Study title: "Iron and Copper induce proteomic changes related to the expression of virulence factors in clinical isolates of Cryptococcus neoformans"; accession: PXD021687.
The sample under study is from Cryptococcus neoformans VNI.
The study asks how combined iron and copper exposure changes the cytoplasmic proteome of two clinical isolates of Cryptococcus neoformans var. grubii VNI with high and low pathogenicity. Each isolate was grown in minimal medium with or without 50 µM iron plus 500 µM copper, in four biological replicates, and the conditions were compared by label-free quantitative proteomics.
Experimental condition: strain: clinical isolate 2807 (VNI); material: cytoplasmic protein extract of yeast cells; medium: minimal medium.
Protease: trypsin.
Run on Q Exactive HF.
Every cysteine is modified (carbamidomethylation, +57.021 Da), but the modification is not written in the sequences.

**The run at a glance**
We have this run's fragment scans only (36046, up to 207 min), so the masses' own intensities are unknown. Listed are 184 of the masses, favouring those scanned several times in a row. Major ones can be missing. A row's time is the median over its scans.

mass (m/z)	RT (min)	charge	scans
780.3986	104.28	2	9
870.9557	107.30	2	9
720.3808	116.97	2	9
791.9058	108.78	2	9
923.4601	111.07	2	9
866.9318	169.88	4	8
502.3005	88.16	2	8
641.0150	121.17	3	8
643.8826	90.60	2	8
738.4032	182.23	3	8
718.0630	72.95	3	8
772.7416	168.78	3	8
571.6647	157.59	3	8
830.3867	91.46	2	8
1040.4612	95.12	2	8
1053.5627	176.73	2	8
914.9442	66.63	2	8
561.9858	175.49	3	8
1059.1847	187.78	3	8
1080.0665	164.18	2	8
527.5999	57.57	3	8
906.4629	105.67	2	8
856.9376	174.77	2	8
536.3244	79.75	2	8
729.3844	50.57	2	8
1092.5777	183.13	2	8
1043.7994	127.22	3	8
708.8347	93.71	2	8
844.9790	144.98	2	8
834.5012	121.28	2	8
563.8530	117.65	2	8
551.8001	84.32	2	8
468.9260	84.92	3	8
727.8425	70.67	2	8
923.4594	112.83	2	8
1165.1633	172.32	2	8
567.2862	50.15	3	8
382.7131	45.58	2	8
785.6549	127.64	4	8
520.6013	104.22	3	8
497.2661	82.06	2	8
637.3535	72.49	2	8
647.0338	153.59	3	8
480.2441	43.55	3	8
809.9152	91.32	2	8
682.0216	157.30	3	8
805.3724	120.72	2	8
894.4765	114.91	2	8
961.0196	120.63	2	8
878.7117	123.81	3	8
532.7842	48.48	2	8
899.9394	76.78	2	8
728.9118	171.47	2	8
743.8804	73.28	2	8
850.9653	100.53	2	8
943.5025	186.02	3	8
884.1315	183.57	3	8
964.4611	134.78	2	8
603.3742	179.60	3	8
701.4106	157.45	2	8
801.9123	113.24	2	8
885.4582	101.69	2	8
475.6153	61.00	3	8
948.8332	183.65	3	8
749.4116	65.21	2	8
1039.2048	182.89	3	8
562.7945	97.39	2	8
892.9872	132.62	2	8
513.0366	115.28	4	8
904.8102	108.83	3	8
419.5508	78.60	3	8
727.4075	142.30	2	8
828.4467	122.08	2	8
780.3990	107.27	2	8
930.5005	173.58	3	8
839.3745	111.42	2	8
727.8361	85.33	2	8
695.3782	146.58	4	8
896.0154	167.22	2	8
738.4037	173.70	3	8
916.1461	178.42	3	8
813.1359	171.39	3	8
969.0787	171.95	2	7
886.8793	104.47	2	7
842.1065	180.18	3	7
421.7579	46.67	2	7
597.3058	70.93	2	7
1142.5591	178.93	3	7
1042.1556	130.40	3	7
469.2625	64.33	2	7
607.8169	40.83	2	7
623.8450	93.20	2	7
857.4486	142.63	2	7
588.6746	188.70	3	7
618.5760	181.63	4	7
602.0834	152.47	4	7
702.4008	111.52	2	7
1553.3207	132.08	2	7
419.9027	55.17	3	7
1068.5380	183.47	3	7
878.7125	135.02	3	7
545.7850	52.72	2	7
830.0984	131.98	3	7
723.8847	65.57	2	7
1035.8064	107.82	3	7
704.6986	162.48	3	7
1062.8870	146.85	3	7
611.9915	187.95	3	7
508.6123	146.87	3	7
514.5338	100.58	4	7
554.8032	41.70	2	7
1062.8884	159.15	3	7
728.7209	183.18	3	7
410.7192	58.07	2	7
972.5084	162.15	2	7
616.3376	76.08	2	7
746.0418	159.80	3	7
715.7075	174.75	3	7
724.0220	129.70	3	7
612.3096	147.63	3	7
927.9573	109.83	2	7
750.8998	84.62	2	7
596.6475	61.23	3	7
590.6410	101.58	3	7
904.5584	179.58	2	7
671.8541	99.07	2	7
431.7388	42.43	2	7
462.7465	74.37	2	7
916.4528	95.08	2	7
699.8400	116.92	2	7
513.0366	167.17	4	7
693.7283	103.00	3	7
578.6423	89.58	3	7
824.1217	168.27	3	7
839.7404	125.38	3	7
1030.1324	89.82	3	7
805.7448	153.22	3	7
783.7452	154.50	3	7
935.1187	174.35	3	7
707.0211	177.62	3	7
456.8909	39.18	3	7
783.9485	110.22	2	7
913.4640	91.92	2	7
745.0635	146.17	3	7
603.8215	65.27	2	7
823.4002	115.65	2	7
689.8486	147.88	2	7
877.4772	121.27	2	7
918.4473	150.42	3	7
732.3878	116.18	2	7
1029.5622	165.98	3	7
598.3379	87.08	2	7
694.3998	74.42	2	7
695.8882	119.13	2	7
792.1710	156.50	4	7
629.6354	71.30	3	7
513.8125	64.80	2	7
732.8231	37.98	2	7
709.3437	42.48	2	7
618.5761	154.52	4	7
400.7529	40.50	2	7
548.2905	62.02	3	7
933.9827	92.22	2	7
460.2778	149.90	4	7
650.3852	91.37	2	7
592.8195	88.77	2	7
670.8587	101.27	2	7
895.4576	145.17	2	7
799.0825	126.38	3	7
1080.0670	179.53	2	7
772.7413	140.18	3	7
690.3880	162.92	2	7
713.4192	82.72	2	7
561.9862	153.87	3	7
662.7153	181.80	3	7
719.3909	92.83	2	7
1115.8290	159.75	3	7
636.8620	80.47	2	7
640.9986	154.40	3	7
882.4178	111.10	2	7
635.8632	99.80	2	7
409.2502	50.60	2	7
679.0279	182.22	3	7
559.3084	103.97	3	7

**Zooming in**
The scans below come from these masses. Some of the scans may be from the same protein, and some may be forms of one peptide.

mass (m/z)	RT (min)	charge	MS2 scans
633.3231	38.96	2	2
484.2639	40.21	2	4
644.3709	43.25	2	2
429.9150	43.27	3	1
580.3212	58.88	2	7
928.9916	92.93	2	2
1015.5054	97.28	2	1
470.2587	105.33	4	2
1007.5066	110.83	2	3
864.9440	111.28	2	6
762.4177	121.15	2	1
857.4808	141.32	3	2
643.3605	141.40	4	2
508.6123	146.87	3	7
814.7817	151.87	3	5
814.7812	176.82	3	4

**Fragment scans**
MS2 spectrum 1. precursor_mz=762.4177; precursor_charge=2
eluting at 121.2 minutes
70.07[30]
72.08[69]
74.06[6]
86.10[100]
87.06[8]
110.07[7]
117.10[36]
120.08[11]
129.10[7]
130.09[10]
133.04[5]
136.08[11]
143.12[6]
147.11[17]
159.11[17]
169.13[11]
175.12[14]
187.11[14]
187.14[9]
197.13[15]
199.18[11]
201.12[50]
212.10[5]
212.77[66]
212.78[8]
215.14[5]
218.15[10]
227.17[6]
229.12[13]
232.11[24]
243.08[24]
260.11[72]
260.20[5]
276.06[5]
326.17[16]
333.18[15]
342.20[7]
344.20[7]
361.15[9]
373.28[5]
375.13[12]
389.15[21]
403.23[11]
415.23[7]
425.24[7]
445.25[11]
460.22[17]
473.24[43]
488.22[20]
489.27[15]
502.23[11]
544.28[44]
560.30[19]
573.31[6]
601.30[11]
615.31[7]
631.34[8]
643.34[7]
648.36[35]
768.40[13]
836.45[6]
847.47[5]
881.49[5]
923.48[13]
First choice: DLPVFALHLDLDR
Assignment confidence: near certain
Lower-ranked matches: none in contention
Source protein: 5-methyltetrahydropteroyltriglutamate--homocysteine S-methyltransferase (CNAG_01890, J9VXF1)
Marked peaks:
70.07 immonium P
72.08 immonium V
86.10 immonium L/I
110.07 immonium H
120.08 immonium F
175.12 y_1
201.12 a_2
229.12 b_2
326.17 b_3
342.20 int LDL
344.20 int PVF
403.23 y_3
415.23 int PVFA
425.24 b_4
631.34 y_5
643.34 b_6
648.36 y_11²⁺
768.40 y_6
881.49 y_7
Probably co-isolated: VCDLISYIAGVDAK/2 at m/z 762.39, with y_1 147.11, y_2 218.15, b_2 260.11, y_3 333.18, b_3 375.13, b_4 488.22, y_5 489.27, y_6 560.30, b_5 601.30, y_8 836.45, y_9 923.48

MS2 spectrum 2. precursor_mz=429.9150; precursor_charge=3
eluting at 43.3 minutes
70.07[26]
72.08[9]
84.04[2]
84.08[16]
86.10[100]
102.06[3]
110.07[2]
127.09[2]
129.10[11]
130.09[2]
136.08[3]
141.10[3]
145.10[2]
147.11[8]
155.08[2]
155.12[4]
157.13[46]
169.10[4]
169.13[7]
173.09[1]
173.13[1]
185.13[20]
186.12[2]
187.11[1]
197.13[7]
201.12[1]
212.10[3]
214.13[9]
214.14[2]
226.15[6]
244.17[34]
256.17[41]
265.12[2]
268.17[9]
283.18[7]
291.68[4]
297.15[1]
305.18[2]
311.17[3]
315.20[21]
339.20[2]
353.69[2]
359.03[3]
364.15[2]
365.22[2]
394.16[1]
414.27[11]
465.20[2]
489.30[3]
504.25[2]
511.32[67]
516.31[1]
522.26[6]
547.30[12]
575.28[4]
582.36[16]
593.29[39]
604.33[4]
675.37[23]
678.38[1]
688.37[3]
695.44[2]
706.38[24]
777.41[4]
First choice: KTYEALAPVAPK
Assignment confidence: near certain
Lower-ranked matches: none in contention
Source protein: 5-methyltetrahydropteroyltriglutamate--homocysteine S-methyltransferase (CNAG_01890, J9VXF1)
Marked peaks:
70.07 immonium P
72.08 immonium V
84.04 immonium E-H2O
84.08 immonium K-NH3
86.10 immonium L/I
102.06 immonium E
129.10 y_1-H2O
130.09 y_1-NH3
136.08 immonium Y
141.10 int AP-CO
147.11 y_1
169.10 int AP
169.13 int PV-CO
197.13 int PV
226.15 y_2-H2O
244.17 y_2
256.17 y_5²⁺
265.12 int TY
268.17 int APV
291.68 y_6²⁺
297.15 b_5²⁺
315.20 y_3
339.20 int APVA
353.69 b_6²⁺
364.15 int YEA
365.22 a_3
394.16 int TYE
414.27 y_4
465.20 int TYEA
504.25 b_4-H2O
511.32 y_5
522.26 b_4
575.28 b_5-H2O
582.36 y_6
593.29 b_5
678.38 a_6
688.37 b_6-H2O
695.44 y_7
706.38 b_6
777.41 b_7
Probably co-isolated: AIADALSAK/2 at m/z 430.25, with b_2 185.13, y_3 305.18, y_5 489.30, y_6 604.33, y_7 675.37

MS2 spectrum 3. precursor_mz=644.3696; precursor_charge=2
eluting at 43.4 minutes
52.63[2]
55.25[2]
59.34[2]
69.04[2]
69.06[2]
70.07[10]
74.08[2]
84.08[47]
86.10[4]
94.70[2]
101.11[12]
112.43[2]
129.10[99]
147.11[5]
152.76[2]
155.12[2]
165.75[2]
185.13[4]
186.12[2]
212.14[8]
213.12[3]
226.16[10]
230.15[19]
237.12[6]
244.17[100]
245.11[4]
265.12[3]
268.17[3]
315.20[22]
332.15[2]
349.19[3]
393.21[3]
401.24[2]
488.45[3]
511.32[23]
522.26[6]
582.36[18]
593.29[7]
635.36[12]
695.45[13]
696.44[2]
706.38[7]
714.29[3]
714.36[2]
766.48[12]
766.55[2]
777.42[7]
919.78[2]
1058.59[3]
Same neutral mass as scan 2, at another charge and at about the same time. Recurring here: that scan's b_6, b_7, y_1, y_2, y_3, y_5, y_6 and y_7.
First choice: KTYEALAPVAPK
Assignment confidence: near certain
Lower-ranked matches: none in contention
Source protein: 5-methyltetrahydropteroyltriglutamate--homocysteine S-methyltransferase (CNAG_01890, J9VXF1)
Marked peaks:
70.07 immonium P
84.08 immonium K-NH3
86.10 immonium L/I
101.11 a_1
129.10 y_1-H2O
147.11 y_1
185.13 int AL
212.14 b_2-H2O
213.12 b_2-NH3
226.16 y_2-H2O
230.15 b_2
237.12 int TY-CO
244.17 y_2
265.12 int TY
268.17 int APV
315.20 y_3
393.21 b_3
511.32 y_5
522.26 b_4
582.36 y_6
593.29 b_5
635.36 p-H2O²⁺
695.45 y_7
706.38 b_6
766.48 y_8
777.42 b_7
1058.59 y_10

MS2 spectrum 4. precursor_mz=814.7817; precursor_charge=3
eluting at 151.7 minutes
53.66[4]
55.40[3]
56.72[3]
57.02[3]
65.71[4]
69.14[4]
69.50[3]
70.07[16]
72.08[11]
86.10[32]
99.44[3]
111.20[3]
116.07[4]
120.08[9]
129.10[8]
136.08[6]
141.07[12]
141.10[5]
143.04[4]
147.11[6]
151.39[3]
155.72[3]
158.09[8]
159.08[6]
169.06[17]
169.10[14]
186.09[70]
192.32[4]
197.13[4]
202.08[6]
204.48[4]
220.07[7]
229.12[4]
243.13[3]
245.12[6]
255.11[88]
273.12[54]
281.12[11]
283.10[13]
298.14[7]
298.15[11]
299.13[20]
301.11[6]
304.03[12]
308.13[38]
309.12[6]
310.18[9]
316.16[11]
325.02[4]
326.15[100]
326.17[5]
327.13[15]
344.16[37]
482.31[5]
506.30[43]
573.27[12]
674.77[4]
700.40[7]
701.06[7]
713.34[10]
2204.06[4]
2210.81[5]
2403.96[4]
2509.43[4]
First choice: ANSAPAEFQPLDLLDKLIPVYK
Assignment confidence: very likely
Lower-ranked matches: none in contention
Source protein: 5-methyltetrahydropteroyltriglutamate--homocysteine S-methyltransferase (CNAG_01890, J9VXF1)
Marked peaks:
70.07 immonium P
72.08 immonium V
86.10 immonium L/I
120.08 immonium F
129.10 y_1-H2O
136.08 immonium Y
141.07 int SA-H2O
141.10 int AP-CO
147.11 y_1
158.09 a_2
159.08 int SA
169.06 b_2-NH3
169.10 int AP
186.09 b_2
197.13 int PV
202.08 int NS
229.12 int LD
245.12 a_3
255.11 b_3-H2O
273.12 b_3
310.18 y_2
316.16 a_4
326.15 b_4-H2O
326.17 int PLD
327.13 b_4-NH3
344.16 b_4
506.30 y_4
573.27 int PAEFQ

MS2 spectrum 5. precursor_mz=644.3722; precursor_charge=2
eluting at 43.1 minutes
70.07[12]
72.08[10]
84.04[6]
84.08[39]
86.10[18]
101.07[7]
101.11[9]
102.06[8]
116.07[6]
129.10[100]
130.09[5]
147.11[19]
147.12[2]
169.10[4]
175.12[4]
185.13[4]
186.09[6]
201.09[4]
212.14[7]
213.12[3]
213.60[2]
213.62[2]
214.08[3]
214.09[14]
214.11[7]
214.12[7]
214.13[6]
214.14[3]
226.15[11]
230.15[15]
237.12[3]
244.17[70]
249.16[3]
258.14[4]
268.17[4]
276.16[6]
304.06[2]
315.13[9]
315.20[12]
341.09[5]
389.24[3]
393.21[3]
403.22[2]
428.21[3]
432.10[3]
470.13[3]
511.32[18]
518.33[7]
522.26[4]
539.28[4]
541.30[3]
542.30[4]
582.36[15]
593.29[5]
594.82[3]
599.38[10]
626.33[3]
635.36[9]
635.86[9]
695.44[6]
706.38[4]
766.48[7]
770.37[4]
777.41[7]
Same precursor as scan 3 and at about the same time. Shared peaks include that scan's b_7, y_1, y_2, y_3, y_5, y_6, y_7 and y_8.
First choice: KTYEALAPVAPK
Assignment confidence: near certain
Lower-ranked matches: none in contention
Source protein: 5-methyltetrahydropteroyltriglutamate--homocysteine S-methyltransferase (CNAG_01890, J9VXF1)
Marked peaks:
70.07 immonium P
72.08 immonium V
84.04 immonium E-H2O
84.08 immonium K-NH3
86.10 immonium L/I
101.11 a_1
102.06 immonium E
129.10 y_1-H2O
130.09 y_1-NH3
147.11 y_1
169.10 int AP
185.13 int AL
201.09 int EA
212.14 b_2-H2O
213.12 b_2-NH3
226.15 y_2-H2O
230.15 b_2
244.17 y_2
268.17 int APV
315.20 y_3
393.21 b_3
511.32 y_5
522.26 b_4
582.36 y_6
593.29 b_5
635.36 p-H2O²⁺
635.86 p-NH3²⁺
695.44 y_7
706.38 b_6
766.48 y_8
777.41 b_7

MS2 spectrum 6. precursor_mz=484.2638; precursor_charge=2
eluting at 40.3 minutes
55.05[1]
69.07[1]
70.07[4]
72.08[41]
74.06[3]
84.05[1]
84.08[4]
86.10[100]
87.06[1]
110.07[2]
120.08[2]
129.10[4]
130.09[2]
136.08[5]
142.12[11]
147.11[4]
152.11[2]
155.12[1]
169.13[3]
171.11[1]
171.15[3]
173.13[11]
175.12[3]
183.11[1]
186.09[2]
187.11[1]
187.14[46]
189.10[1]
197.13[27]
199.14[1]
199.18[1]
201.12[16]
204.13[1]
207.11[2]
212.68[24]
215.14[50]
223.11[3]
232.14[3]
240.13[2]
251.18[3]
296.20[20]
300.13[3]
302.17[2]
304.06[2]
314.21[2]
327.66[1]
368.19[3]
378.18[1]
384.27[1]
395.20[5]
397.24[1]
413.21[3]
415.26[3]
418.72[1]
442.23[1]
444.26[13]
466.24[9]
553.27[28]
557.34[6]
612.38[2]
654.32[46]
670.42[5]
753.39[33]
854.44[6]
First choice: ITVTSAYGR
Assignment confidence: near certain
Lower-ranked matches: none in contention
Source protein: 5-methyltetrahydropteroyltriglutamate--homocysteine S-methyltransferase (CNAG_01890, J9VXF1)
Marked peaks:
72.08 immonium V
74.06 immonium T
86.10 immonium L/I
136.08 immonium Y
173.13 int TV-CO
175.12 y_1
183.11 int TV-H2O
187.14 a_2
197.13 b_2-H2O
201.12 int TV
215.14 b_2
232.14 y_2
296.20 b_3-H2O
302.17 int TVT
314.21 b_3
327.66 y_6²⁺
368.19 y_7-H2O²⁺
378.18 y_3-NH3
395.20 y_3
397.24 b_4-H2O
415.26 b_4
418.72 y_8-H2O²⁺
466.24 y_4
553.27 y_5
654.32 y_6
753.39 y_7
854.44 y_8

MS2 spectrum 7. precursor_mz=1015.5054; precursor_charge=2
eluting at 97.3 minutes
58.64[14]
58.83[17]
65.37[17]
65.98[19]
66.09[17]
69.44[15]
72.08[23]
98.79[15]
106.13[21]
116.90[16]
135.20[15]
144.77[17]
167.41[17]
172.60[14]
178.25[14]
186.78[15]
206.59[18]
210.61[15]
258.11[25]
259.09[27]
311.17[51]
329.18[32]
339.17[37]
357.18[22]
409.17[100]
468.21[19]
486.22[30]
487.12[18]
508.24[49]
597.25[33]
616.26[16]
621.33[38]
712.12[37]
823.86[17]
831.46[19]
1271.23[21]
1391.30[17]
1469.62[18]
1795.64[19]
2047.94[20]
First choice: EAGVEEVQLDEPILVM[Oxidation]DK
Assignment confidence: very likely
Lower-ranked matches: none in contention
Source protein: 5-methyltetrahydropteroyltriglutamate--homocysteine S-methyltransferase (CNAG_01890, J9VXF1)
Marked peaks:
72.08 immonium V
258.11 b_3
259.09 int EE
329.18 a_4
339.17 b_4-H2O
357.18 b_4
409.17 y_3
468.21 b_5-H2O
486.22 b_5
508.24 y_4
597.25 b_6-H2O
621.33 y_5
831.46 y_7

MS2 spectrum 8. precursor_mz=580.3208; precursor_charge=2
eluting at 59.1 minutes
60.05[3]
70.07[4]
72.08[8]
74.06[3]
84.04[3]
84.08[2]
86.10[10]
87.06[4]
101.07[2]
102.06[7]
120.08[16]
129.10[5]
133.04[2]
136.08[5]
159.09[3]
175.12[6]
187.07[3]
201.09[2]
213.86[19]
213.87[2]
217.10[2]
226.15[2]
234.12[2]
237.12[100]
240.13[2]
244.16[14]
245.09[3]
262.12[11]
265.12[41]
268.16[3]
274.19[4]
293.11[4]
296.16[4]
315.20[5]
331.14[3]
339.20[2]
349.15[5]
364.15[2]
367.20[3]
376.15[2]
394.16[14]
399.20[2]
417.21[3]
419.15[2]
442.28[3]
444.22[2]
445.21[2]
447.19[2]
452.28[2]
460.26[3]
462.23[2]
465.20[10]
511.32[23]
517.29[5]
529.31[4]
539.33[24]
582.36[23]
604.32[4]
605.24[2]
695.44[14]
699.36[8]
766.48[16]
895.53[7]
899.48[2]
Against scan 2, the neutral mass is about 128.10 Da lighter. Recurring here: that scan's y_2, y_3, y_5, y_6 and y_7. Moved by the same mass: scan 2's b_4 to 394.16 (b_3 here), b_5 to 465.20 (b_4 here).
First choice: TYEALAPVAPK
Assignment confidence: near certain
Lower-ranked matches: none in contention
Source protein: 5-methyltetrahydropteroyltriglutamate--homocysteine S-methyltransferase (CNAG_01890, J9VXF1)
Marked peaks:
70.07 immonium P
72.08 immonium V
74.06 a_1
84.04 immonium E-H2O
84.08 immonium K-NH3
86.10 immonium L/I
102.06 immonium E
129.10 y_1-H2O
136.08 immonium Y
201.09 int EA
226.15 y_2-H2O
237.12 a_2
244.16 y_2
265.12 b_2
268.16 int APV
293.11 int YE
315.20 y_3
339.20 int APVA
364.15 int YEA
376.15 b_3-H2O
394.16 b_3
447.19 b_4-H2O
465.20 b_4
511.32 y_5
582.36 y_6
695.44 y_7
766.48 y_8
895.53 y_9
Probably co-isolated: FNSLCPGPIR/2 at m/z 580.80, with y_1 175.12, b_2 262.12, b_3 349.15, y_4 442.28, b_4 462.23, y_5 539.33, y_6 699.36, y_8 899.48

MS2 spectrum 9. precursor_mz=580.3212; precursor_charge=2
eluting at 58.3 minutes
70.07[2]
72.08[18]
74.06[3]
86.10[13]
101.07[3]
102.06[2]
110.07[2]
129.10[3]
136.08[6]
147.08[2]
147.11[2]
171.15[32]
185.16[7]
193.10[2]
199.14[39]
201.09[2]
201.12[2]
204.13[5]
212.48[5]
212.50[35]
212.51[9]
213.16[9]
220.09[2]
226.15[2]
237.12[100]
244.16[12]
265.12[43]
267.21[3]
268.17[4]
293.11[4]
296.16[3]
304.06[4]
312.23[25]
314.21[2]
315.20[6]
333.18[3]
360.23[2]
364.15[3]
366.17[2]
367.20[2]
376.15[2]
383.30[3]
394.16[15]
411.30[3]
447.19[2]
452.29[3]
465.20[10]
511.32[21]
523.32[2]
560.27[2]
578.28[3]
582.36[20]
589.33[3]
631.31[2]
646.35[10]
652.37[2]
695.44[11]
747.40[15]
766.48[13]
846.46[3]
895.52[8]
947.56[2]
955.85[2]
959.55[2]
Same precursor as scan 8. The peaks in common include that scan's b_4, y_2, y_3, y_5, y_6, y_7, y_8 and y_9.
First choice: TYEALAPVAPK
Assignment confidence: near certain
Lower-ranked matches: none in contention
Source protein: 5-methyltetrahydropteroyltriglutamate--homocysteine S-methyltransferase (CNAG_01890, J9VXF1)
Marked peaks:
70.07 immonium P
72.08 immonium V
74.06 a_1
86.10 immonium L/I
102.06 immonium E
129.10 y_1-H2O
136.08 immonium Y
147.11 y_1
201.09 int EA
226.15 y_2-H2O
237.12 a_2
244.16 y_2
265.12 b_2
268.17 int APV
293.11 int YE
315.20 y_3
364.15 int YEA
366.17 a_3
376.15 b_3-H2O
394.16 b_3
447.19 b_4-H2O
465.20 b_4
511.32 y_5
560.27 b_5-H2O
578.28 b_5
582.36 y_6
631.31 b_6-H2O
695.44 y_7
766.48 y_8
895.52 y_9
Probably co-isolated: VVLVTGGGTGLGK/2 at m/z 579.35, with b_2 199.14, y_2 204.13, b_3 312.23, b_4 411.30, y_7 589.33, y_8 646.35, y_9 747.40, y_10 846.46, y_11 959.55

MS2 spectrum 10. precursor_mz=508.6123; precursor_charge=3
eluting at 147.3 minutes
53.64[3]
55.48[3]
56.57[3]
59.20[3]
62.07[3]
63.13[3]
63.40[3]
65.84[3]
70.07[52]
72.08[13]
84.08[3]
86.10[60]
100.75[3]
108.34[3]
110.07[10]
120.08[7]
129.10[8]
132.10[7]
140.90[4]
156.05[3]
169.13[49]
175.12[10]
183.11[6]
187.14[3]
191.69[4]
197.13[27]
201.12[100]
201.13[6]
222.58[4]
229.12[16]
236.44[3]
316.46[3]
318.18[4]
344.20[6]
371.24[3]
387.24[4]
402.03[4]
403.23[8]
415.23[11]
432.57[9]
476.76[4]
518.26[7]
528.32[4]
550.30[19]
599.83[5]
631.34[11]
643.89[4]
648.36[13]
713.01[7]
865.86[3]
The same neutral mass as scan 1, in a different charge state, but 26 min later. Recurring here: scan 1's b_2, y_1, y_3, y_5 and y_11²⁺.
First choice: DLPVFALHLDLDR
Assignment confidence: near certain
Lower-ranked matches: none in contention
Source protein: 5-methyltetrahydropteroyltriglutamate--homocysteine S-methyltransferase (CNAG_01890, J9VXF1)
Marked peaks:
70.07 immonium P
72.08 immonium V
86.10 immonium L/I
110.07 immonium H
120.08 immonium F
169.13 int PV-CO
175.12 y_1
197.13 int PV
201.12 a_2
229.12 b_2
318.18 int VFA
344.20 int PVF
403.23 y_3
415.23 int PVFA
432.57 y_11³⁺
476.76 y_8²⁺
518.26 y_4
528.32 int PVFAL
550.30 y_9²⁺
599.83 y_10²⁺
631.34 y_5
648.36 y_11²⁺

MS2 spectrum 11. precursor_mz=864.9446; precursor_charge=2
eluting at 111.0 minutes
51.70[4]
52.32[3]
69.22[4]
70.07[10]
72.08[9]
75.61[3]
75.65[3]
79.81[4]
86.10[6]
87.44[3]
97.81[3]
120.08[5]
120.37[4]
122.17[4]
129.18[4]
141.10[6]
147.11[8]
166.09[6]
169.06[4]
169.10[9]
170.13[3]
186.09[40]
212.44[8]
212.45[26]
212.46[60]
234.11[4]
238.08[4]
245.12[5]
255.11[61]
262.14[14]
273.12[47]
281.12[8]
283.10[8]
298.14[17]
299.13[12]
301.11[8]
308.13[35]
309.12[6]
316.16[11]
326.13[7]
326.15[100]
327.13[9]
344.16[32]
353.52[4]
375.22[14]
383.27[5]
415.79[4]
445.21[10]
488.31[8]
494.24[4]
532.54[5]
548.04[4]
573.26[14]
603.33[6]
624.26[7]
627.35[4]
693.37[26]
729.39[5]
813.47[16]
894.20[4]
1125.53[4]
Relative to scan 4, this peptide measures about 713.45 Da lighter. Shared peaks include scan 4's b_2, b_3, b_4 and y_1.
First choice: ANSAPAEFQPLDLLDK
Assignment confidence: near certain
Lower-ranked matches: none in contention
Source protein: 5-methyltetrahydropteroyltriglutamate--homocysteine S-methyltransferase (CNAG_01890, J9VXF1)
Marked peaks:
70.07 immonium P
86.10 immonium L/I
120.08 immonium F
141.10 int AP-CO
147.11 y_1
169.06 b_2-NH3
169.10 int AP
186.09 b_2
245.12 a_3
255.11 b_3-H2O
262.14 y_2
273.12 b_3
298.14 int PAE
316.16 a_4
326.15 b_4-H2O
327.13 b_4-NH3
344.16 b_4
375.22 y_3
445.21 int PAEF
488.31 y_4
494.24 b_6-H2O
573.26 int PAEFQ
603.33 y_5
624.26 b_7-NH3
693.37 y_12²⁺
813.47 y_7

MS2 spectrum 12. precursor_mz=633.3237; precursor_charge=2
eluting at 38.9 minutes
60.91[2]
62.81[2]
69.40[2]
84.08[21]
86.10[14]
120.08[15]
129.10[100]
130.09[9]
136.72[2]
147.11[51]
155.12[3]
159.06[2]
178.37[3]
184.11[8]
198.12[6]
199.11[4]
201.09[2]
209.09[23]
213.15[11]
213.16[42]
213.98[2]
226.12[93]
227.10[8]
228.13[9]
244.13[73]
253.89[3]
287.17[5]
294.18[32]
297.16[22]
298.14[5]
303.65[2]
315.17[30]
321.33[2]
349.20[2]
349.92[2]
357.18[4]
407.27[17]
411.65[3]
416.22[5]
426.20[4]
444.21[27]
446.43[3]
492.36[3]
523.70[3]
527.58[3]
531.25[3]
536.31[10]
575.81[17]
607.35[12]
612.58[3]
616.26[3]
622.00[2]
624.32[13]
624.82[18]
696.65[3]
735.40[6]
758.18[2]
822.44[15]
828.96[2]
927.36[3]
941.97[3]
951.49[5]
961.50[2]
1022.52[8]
First choice: DKAESQAELFK
Assignment confidence: near certain
Lower-ranked matches: none in contention
Source protein: 5-methyltetrahydropteroyltriglutamate--homocysteine S-methyltransferase (CNAG_01890, J9VXF1)
Marked peaks:
84.08 immonium K-NH3
86.10 immonium L/I
120.08 immonium F
129.10 y_1-H2O
130.09 y_1-NH3
147.11 y_1
201.09 int AE
226.12 b_2-H2O
227.10 b_2-NH3
244.13 b_2
287.17 a_3
294.18 y_2
297.16 b_3-H2O
298.14 b_3-NH3
315.17 b_3
407.27 y_3
416.22 a_4
426.20 b_4-H2O
444.21 b_4
531.25 b_5
536.31 y_4
575.81 y_10²⁺
607.35 y_5
624.32 p-H2O²⁺
624.82 p-NH3²⁺
735.40 y_6
822.44 y_7
951.49 y_8
1022.52 y_9

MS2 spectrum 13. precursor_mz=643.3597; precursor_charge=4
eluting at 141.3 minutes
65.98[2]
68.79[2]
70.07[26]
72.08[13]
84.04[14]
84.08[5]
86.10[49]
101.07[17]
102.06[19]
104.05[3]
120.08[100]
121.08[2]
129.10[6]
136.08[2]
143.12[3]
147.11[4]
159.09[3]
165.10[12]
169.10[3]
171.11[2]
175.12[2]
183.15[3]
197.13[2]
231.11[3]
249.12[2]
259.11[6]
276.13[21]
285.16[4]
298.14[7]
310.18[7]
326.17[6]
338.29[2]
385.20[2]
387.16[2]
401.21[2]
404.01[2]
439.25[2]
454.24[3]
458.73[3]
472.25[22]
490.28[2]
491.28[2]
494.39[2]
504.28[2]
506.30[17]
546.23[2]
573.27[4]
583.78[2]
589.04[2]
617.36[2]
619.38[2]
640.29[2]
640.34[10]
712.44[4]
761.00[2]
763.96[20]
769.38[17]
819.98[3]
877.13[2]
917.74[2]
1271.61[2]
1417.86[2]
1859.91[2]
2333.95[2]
Relative to scan 4, the neutral mass is about 128.09 Da heavier. Recurring here: that scan's y_1, y_2 and y_4. Moved by the same mass: that scan's b_3 to 401.21 (b_4 here), b_4 to 472.25 (b_5 here).
First choice: KANSAPAEFQPLDLLDKLIPVYK
Assignment confidence: near certain
Lower-ranked matches: none in contention
Source protein: 5-methyltetrahydropteroyltriglutamate--homocysteine S-methyltransferase (CNAG_01890, J9VXF1)
Marked peaks:
70.07 immonium P
72.08 immonium V
84.04 immonium E-H2O
84.08 immonium K-NH3
86.10 immonium L/I
101.07 immonium Q
102.06 immonium E
120.08 immonium F
129.10 y_1-H2O
136.08 immonium Y
147.11 y_1
169.10 int AP
197.13 int PV
276.13 int FQ
285.16 b_6²⁺
298.14 int PAE
310.18 y_2
326.17 int PLD
385.20 b_8²⁺
401.21 b_4
439.25 int PLDL
454.24 b_5-H2O
458.73 b_9²⁺
472.25 b_5
506.30 y_4
573.27 int PAEFQ
619.38 y_5
640.34 b_7
763.96 y_13²⁺
769.38 b_8

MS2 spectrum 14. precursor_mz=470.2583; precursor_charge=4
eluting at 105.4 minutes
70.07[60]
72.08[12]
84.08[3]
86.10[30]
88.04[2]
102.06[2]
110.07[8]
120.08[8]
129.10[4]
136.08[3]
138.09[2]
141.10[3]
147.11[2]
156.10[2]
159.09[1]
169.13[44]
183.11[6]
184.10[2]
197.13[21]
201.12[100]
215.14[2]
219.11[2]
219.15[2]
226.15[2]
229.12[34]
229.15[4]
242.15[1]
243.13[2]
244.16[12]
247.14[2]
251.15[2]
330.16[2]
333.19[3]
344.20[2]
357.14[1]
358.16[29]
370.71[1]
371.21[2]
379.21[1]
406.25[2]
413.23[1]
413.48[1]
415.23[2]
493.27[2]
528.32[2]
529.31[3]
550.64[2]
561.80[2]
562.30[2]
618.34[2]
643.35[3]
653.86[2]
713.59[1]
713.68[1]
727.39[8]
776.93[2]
Against scan 10, the neutral mass is about 354.19 Da heavier. The peaks in common include that scan's b_2. Shifted by that mass, divided by the ion's charge: that scan's y_1 to 529.31 (y_4 here), y_8²⁺ to 653.86 (y_11²⁺ here), y_9²⁺ to 727.39 (y_12²⁺ here), y_10²⁺ to 776.93 (y_13²⁺ here), y_11³⁺ to 550.64 (y_14³⁺ here).
First choice: DLPVFALHLDLDREPK
Assignment confidence: near certain
Lower-ranked matches: none in contention
Source protein: 5-methyltetrahydropteroyltriglutamate--homocysteine S-methyltransferase (CNAG_01890, J9VXF1)
Marked peaks:
70.07 immonium P
72.08 immonium V
84.08 immonium K-NH3
86.10 immonium L/I
88.04 a_1
102.06 immonium E
110.07 immonium H
120.08 immonium F
129.10 y_1-H2O
147.11 y_1
169.13 int PV-CO
197.13 int PV
201.12 a_2
219.11 int FA
219.15 int VF-CO
226.15 y_2-H2O
229.12 b_2
244.16 y_2
247.14 int VF
251.15 int LH
344.20 int PVF
379.21 y_6²⁺
413.23 y_14⁴⁺
413.48 y_14⁴⁺ isotope
415.23 int PVFA
493.27 y_8²⁺
528.32 int PVFAL
529.31 y_4
550.64 y_14³⁺
561.80 y_9²⁺
618.34 y_10²⁺
653.86 y_11²⁺
727.39 y_12²⁺
776.93 y_13²⁺

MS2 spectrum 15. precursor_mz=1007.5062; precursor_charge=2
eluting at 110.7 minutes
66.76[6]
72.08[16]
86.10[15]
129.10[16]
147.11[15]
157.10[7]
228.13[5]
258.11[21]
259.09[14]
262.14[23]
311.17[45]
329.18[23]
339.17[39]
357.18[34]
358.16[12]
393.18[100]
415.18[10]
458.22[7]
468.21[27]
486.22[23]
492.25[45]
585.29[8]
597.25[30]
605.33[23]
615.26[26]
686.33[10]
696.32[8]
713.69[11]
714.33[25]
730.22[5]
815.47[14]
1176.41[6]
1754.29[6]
Compared with scan 7, the neutral mass is about 16.00 Da lighter. The peaks in common include scan 7's b_3, b_4 and b_5. Shifted by that mass: scan 7's y_3 to 393.18, y_4 to 492.25, y_5 to 605.33, y_7 to 815.47.
First choice: EAGVEEVQLDEPILVMDK
Assignment confidence: near certain
Lower-ranked matches: none in contention
Source protein: 5-methyltetrahydropteroyltriglutamate--homocysteine S-methyltransferase (CNAG_01890, J9VXF1)
Marked peaks:
72.08 immonium V
86.10 immonium L/I
129.10 y_1-H2O
147.11 y_1
157.10 int GV
228.13 int VQ
258.11 b_3
259.09 int EE
262.14 y_2
329.18 a_4
339.17 b_4-H2O
357.18 b_4
358.16 int VEE
393.18 y_3
415.18 int GVEE
458.22 a_5
468.21 b_5-H2O
486.22 b_5
492.25 y_4
597.25 b_6-H2O
605.33 y_5
615.26 b_6
686.33 a_7
696.32 b_7-H2O
714.33 b_7
815.47 y_7

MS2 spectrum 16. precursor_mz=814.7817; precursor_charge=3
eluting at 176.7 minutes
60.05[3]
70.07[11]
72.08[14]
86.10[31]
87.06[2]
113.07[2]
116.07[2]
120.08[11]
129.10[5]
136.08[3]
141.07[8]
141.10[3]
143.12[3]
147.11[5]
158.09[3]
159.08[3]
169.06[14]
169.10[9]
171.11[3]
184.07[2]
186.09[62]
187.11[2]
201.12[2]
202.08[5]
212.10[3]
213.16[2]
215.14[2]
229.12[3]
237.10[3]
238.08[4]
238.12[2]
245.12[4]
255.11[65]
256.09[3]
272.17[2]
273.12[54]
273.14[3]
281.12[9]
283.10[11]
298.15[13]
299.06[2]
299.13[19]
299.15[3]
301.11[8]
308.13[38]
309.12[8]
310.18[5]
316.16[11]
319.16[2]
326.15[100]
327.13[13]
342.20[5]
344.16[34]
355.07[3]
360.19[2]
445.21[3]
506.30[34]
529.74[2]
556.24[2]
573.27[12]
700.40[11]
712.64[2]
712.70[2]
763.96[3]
Same precursor as scan 4, but 25 min later. Shared peaks include that scan's b_2, b_3, b_4, y_1, y_2 and y_4.
First choice: ANSAPAEFQPLDLLDKLIPVYK
Assignment confidence: very likely
Lower-ranked matches: none in contention
Source protein: 5-methyltetrahydropteroyltriglutamate--homocysteine S-methyltransferase (CNAG_01890, J9VXF1)
Marked peaks:
60.05 immonium S
70.07 immonium P
72.08 immonium V
86.10 immonium L/I
87.06 immonium N
120.08 immonium F
129.10 y_1-H2O
136.08 immonium Y
141.07 int SA-H2O
141.10 int AP-CO
147.11 y_1
158.09 a_2
159.08 int SA
169.06 b_2-NH3
169.10 int AP
184.07 int NS-H2O
186.09 b_2
201.12 int LD-CO
202.08 int NS
229.12 int LD
245.12 a_3
255.11 b_3-H2O
256.09 b_3-NH3
273.12 b_3
310.18 y_2
316.16 a_4
326.15 b_4-H2O
327.13 b_4-NH3
342.20 int LDL
344.16 b_4
360.19 int PVY
445.21 int PAEF
506.30 y_4
573.27 int PAEFQ
763.96 y_13²⁺

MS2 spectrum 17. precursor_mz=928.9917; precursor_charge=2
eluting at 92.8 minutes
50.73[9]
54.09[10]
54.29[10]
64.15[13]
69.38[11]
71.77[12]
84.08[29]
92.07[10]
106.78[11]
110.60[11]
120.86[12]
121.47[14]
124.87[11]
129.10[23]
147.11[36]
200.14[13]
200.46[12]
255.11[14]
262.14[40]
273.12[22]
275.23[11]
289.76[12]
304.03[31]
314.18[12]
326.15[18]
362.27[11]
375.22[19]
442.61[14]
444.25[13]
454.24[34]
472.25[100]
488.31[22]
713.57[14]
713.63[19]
Relative to scan 11, this peptide measures about 128.09 Da heavier. Shared peaks include scan 11's y_1, y_2, y_3 and y_4. Moved by the same mass: that scan's b_2 to 314.18 (b_3 here), b_4 to 472.25 (b_5 here).
First choice: KANSAPAEFQPLDLLDK
Assignment confidence: very likely
Lower-ranked matches: none in contention
Source protein: 5-methyltetrahydropteroyltriglutamate--homocysteine S-methyltransferase (CNAG_01890, J9VXF1)
Marked peaks:
84.08 immonium K-NH3
129.10 y_1-H2O
147.11 y_1
200.14 b_2
255.11 int ANS-H2O
262.14 y_2
273.12 int ANS
314.18 b_3
375.22 y_3
444.25 a_5
454.24 b_5-H2O
472.25 b_5
488.31 y_4

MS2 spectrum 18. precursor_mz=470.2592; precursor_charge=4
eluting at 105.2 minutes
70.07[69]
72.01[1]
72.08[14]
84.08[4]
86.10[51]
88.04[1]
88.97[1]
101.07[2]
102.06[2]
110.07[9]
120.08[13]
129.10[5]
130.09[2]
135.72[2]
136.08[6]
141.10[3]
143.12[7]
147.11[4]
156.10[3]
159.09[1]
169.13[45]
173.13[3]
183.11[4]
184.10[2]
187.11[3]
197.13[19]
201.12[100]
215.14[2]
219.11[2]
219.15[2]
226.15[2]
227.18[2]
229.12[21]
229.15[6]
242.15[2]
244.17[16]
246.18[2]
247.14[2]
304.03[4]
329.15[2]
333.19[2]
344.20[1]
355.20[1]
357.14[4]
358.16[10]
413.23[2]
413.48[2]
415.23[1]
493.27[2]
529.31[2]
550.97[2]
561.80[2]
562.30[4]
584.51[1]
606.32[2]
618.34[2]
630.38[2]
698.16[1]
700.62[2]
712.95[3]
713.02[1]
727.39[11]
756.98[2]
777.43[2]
Same precursor as scan 14 and at about the same time. Shared peaks include scan 14's y_1, y_2, y_4, y_8²⁺, y_9²⁺, y_10²⁺, y_12²⁺ and y_14⁴⁺.
First choice: DLPVFALHLDLDREPK
Assignment confidence: near certain
Lower-ranked matches: none in contention
Source protein: 5-methyltetrahydropteroyltriglutamate--homocysteine S-methyltransferase (CNAG_01890, J9VXF1)
Marked peaks:
70.07 immonium P
72.08 immonium V
84.08 immonium K-NH3
86.10 immonium L/I
88.04 a_1
102.06 immonium E
110.07 immonium H
120.08 immonium F
129.10 y_1-H2O
130.09 y_1-NH3
147.11 y_1
169.13 int PV-CO
187.11 y_3²⁺
197.13 int PV
201.12 a_2
219.11 int FA
219.15 int VF-CO
226.15 y_2-H2O
229.12 b_2
244.17 y_2
247.14 int VF
344.20 int PVF
355.20 y_3-H2O
413.23 y_14⁴⁺
413.48 y_14⁴⁺ isotope
493.27 y_8²⁺
529.31 y_4
561.80 y_9²⁺
618.34 y_10²⁺
727.39 y_12²⁺

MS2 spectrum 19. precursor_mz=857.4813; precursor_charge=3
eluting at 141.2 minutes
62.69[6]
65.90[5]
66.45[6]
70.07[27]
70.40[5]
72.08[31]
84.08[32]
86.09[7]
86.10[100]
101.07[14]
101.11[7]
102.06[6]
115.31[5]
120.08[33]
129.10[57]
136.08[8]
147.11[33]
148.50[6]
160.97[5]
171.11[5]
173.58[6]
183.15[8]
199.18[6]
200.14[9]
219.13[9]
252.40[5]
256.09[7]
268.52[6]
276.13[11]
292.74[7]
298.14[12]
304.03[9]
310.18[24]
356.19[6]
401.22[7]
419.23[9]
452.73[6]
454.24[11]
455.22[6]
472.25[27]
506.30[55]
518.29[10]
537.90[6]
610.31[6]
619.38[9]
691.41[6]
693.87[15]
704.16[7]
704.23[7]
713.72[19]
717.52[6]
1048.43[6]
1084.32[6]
The same neutral mass as scan 13, in a different charge state and at about the same time. The peaks in common include scan 13's b_4, b_5, y_1, y_2, y_4 and y_5.
First choice: KANSAPAEFQPLDLLDKLIPVYK
Assignment confidence: very likely
Lower-ranked matches: none in contention
Source protein: 5-methyltetrahydropteroyltriglutamate--homocysteine S-methyltransferase (CNAG_01890, J9VXF1)
Marked peaks:
70.07 immonium P
72.08 immonium V
84.08 immonium K-NH3
86.10 immonium L/I
101.07 immonium Q
101.11 a_1
102.06 immonium E
120.08 immonium F
129.10 y_1-H2O
136.08 immonium Y
147.11 y_1
200.14 b_2
276.13 int FQ
298.14 int PAE
310.18 y_2
401.22 b_4
454.24 b_5-H2O
455.22 b_5-NH3
472.25 b_5
506.30 y_4
619.38 y_5

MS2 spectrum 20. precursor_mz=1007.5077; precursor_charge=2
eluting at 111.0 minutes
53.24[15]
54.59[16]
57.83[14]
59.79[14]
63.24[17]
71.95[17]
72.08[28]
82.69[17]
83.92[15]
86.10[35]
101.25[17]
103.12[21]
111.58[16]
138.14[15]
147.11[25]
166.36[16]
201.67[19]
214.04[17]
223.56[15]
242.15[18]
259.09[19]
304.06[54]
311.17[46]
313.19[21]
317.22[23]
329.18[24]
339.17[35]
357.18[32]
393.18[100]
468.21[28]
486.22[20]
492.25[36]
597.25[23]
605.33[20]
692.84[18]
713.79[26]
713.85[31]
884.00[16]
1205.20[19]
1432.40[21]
Same precursor as scan 15 and at about the same time. The peaks in common include scan 15's b_4, b_5, y_1, y_3, y_4 and y_5.
First choice: EAGVEEVQLDEPILVMDK
Assignment confidence: very likely
Lower-ranked matches: none in contention
Source protein: 5-methyltetrahydropteroyltriglutamate--homocysteine S-methyltransferase (CNAG_01890, J9VXF1)
Marked peaks:
72.08 immonium V
86.10 immonium L/I
147.11 y_1
329.18 a_4
339.17 b_4-H2O
357.18 b_4
393.18 y_3
468.21 b_5-H2O
486.22 b_5
492.25 y_4
597.25 b_6-H2O
605.33 y_5

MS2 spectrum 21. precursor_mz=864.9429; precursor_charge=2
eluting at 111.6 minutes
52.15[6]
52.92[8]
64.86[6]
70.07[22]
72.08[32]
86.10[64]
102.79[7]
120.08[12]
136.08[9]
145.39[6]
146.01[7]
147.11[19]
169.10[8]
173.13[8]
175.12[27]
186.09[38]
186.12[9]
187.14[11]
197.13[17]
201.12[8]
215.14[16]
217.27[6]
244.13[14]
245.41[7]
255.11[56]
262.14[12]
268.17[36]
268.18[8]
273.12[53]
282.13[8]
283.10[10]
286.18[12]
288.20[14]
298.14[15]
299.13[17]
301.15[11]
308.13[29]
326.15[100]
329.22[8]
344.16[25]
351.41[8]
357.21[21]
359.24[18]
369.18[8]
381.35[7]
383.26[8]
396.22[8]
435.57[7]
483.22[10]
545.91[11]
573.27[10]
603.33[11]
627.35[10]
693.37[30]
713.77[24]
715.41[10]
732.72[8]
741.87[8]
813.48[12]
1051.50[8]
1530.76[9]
The same precursor as scan 11. Recurring here: scan 11's b_2, b_3, b_4, y_1, y_2, y_5, y_7 and y_12²⁺.
First choice: ANSAPAEFQPLDLLDK
Assignment confidence: very likely
Lower-ranked matches: none in contention
Source protein: 5-methyltetrahydropteroyltriglutamate--homocysteine S-methyltransferase (CNAG_01890, J9VXF1)
Marked peaks:
70.07 immonium P
86.10 immonium L/I
120.08 immonium F
147.11 y_1
169.10 int AP
186.09 b_2
244.13 y_2-H2O
255.11 b_3-H2O
262.14 y_2
273.12 b_3
298.14 int PAE
326.15 b_4-H2O
344.16 b_4
357.21 y_3-H2O
369.18 int APAE
573.27 int PAEFQ
603.33 y_5
693.37 y_12²⁺
813.48 y_7

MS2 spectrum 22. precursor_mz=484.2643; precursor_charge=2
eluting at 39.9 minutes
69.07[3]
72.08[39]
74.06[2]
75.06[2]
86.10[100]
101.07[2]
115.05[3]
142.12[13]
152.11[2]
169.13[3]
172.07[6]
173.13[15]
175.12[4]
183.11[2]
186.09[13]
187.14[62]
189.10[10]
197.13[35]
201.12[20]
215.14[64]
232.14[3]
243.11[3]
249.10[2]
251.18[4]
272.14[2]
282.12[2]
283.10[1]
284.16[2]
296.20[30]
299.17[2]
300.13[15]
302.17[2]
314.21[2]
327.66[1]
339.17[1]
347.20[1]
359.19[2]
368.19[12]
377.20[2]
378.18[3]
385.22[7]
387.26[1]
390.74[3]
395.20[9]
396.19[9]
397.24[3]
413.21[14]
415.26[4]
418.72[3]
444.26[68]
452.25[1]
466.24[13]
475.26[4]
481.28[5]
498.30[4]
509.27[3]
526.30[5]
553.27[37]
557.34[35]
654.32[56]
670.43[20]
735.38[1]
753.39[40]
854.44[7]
Same precursor as scan 6 and at about the same time. Recurring here: that scan's y_2, y_3, y_4, y_5, y_6, y_6²⁺, y_7 and y_8.
First choice: ITVTSAYGR
Assignment confidence: near certain
Lower-ranked matches: none in contention
Source protein: 5-methyltetrahydropteroyltriglutamate--homocysteine S-methyltransferase (CNAG_01890, J9VXF1)
Marked peaks:
72.08 immonium V
74.06 immonium T
86.10 immonium L/I
173.13 int TV-CO
175.12 y_1
183.11 int TV-H2O
187.14 a_2
197.13 b_2-H2O
201.12 int TV
215.14 b_2
232.14 y_2
296.20 b_3-H2O
314.21 b_3
327.66 y_6²⁺
368.19 y_7-H2O²⁺
377.20 y_7²⁺
378.18 y_3-NH3
387.26 a_4
395.20 y_3
397.24 b_4-H2O
415.26 b_4
418.72 y_8-H2O²⁺
466.24 y_4
475.26 p-H2O²⁺
553.27 y_5
654.32 y_6
735.38 y_7-H2O
753.39 y_7
854.44 y_8

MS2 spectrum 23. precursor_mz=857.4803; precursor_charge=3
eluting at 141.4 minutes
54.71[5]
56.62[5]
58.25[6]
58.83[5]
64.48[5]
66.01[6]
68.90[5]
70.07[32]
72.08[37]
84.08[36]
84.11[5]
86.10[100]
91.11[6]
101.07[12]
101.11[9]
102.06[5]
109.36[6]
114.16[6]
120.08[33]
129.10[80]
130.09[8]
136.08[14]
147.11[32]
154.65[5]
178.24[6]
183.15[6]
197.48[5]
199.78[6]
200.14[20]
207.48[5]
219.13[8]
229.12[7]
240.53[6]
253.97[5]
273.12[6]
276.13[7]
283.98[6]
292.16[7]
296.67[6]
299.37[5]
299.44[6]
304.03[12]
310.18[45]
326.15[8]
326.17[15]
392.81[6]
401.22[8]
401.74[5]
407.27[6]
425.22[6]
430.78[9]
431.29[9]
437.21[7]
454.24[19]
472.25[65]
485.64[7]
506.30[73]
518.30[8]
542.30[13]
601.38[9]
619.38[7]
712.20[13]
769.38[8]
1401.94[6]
Same precursor as scan 19 and at about the same time. Shared peaks include that scan's b_2, b_4, b_5, y_1, y_2, y_4 and y_5.
First choice: KANSAPAEFQPLDLLDKLIPVYK
Assignment confidence: very likely
Lower-ranked matches: none in contention
Source protein: 5-methyltetrahydropteroyltriglutamate--homocysteine S-methyltransferase (CNAG_01890, J9VXF1)
Marked peaks:
70.07 immonium P
72.08 immonium V
84.08 immonium K-NH3
86.10 immonium L/I
101.07 immonium Q
101.11 a_1
102.06 immonium E
120.08 immonium F
129.10 y_1-H2O
130.09 y_1-NH3
136.08 immonium Y
147.11 y_1
200.14 b_2
229.12 int LD
273.12 int ANS
276.13 int FQ
292.16 y_2-H2O
310.18 y_2
326.17 int PLD
401.22 b_4
430.78 y_7²⁺
431.29 y_7²⁺ isotope
454.24 b_5-H2O
472.25 b_5
506.30 y_4
601.38 y_10²⁺
619.38 y_5
769.38 b_8

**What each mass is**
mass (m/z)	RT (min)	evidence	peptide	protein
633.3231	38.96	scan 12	DKAESQAELFK	5-methyltetrahydropteroyltriglutamate--homocysteine S-methyltransferase (J9VXF1)
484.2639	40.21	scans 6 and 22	ITVTSAYGR	5-methyltetrahydropteroyltriglutamate--homocysteine S-methyltransferase (J9VXF1)
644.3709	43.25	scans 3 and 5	KTYEALAPVAPK	5-methyltetrahydropteroyltriglutamate--homocysteine S-methyltransferase (J9VXF1)
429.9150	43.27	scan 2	KTYEALAPVAPK	5-methyltetrahydropteroyltriglutamate--homocysteine S-methyltransferase (J9VXF1)
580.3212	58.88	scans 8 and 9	TYEALAPVAPK	5-methyltetrahydropteroyltriglutamate--homocysteine S-methyltransferase (J9VXF1)
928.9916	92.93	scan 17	KANSAPAEFQPLDLLDK	5-methyltetrahydropteroyltriglutamate--homocysteine S-methyltransferase (J9VXF1)
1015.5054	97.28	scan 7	EAGVEEVQLDEPILVM[Oxidation]DK	5-methyltetrahydropteroyltriglutamate--homocysteine S-methyltransferase (J9VXF1)
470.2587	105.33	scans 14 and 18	DLPVFALHLDLDREPK	5-methyltetrahydropteroyltriglutamate--homocysteine S-methyltransferase (J9VXF1)
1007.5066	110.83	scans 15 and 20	EAGVEEVQLDEPILVMDK	5-methyltetrahydropteroyltriglutamate--homocysteine S-methyltransferase (J9VXF1)
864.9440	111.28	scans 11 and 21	ANSAPAEFQPLDLLDK	5-methyltetrahydropteroyltriglutamate--homocysteine S-methyltransferase (J9VXF1)
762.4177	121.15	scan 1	DLPVFALHLDLDR	5-methyltetrahydropteroyltriglutamate--homocysteine S-methyltransferase (J9VXF1)
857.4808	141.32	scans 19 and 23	KANSAPAEFQPLDLLDKLIPVYK	5-methyltetrahydropteroyltriglutamate--homocysteine S-methyltransferase (J9VXF1)
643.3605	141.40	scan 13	KANSAPAEFQPLDLLDKLIPVYK	5-methyltetrahydropteroyltriglutamate--homocysteine S-methyltransferase (J9VXF1)
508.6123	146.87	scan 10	DLPVFALHLDLDR	5-methyltetrahydropteroyltriglutamate--homocysteine S-methyltransferase (J9VXF1)
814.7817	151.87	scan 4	ANSAPAEFQPLDLLDKLIPVYK	5-methyltetrahydropteroyltriglutamate--homocysteine S-methyltransferase (J9VXF1)
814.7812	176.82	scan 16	ANSAPAEFQPLDLLDKLIPVYK	5-methyltetrahydropteroyltriglutamate--homocysteine S-methyltransferase (J9VXF1)

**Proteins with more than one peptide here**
- Scans 1, 2, 3, 4, 5, 6, 7, 8, 9, 10, 11, 12, 13, 14, 15, 16, 17, 18, 19, 20, 21, 22 and 23: 11 peptides of 5-methyltetrahydropteroyltriglutamate--homocysteine S-methyltransferase (CNAG_01890, J9VXF1). These scans cover residues 173-195, 203-250 and 260-275 of its 763 residues.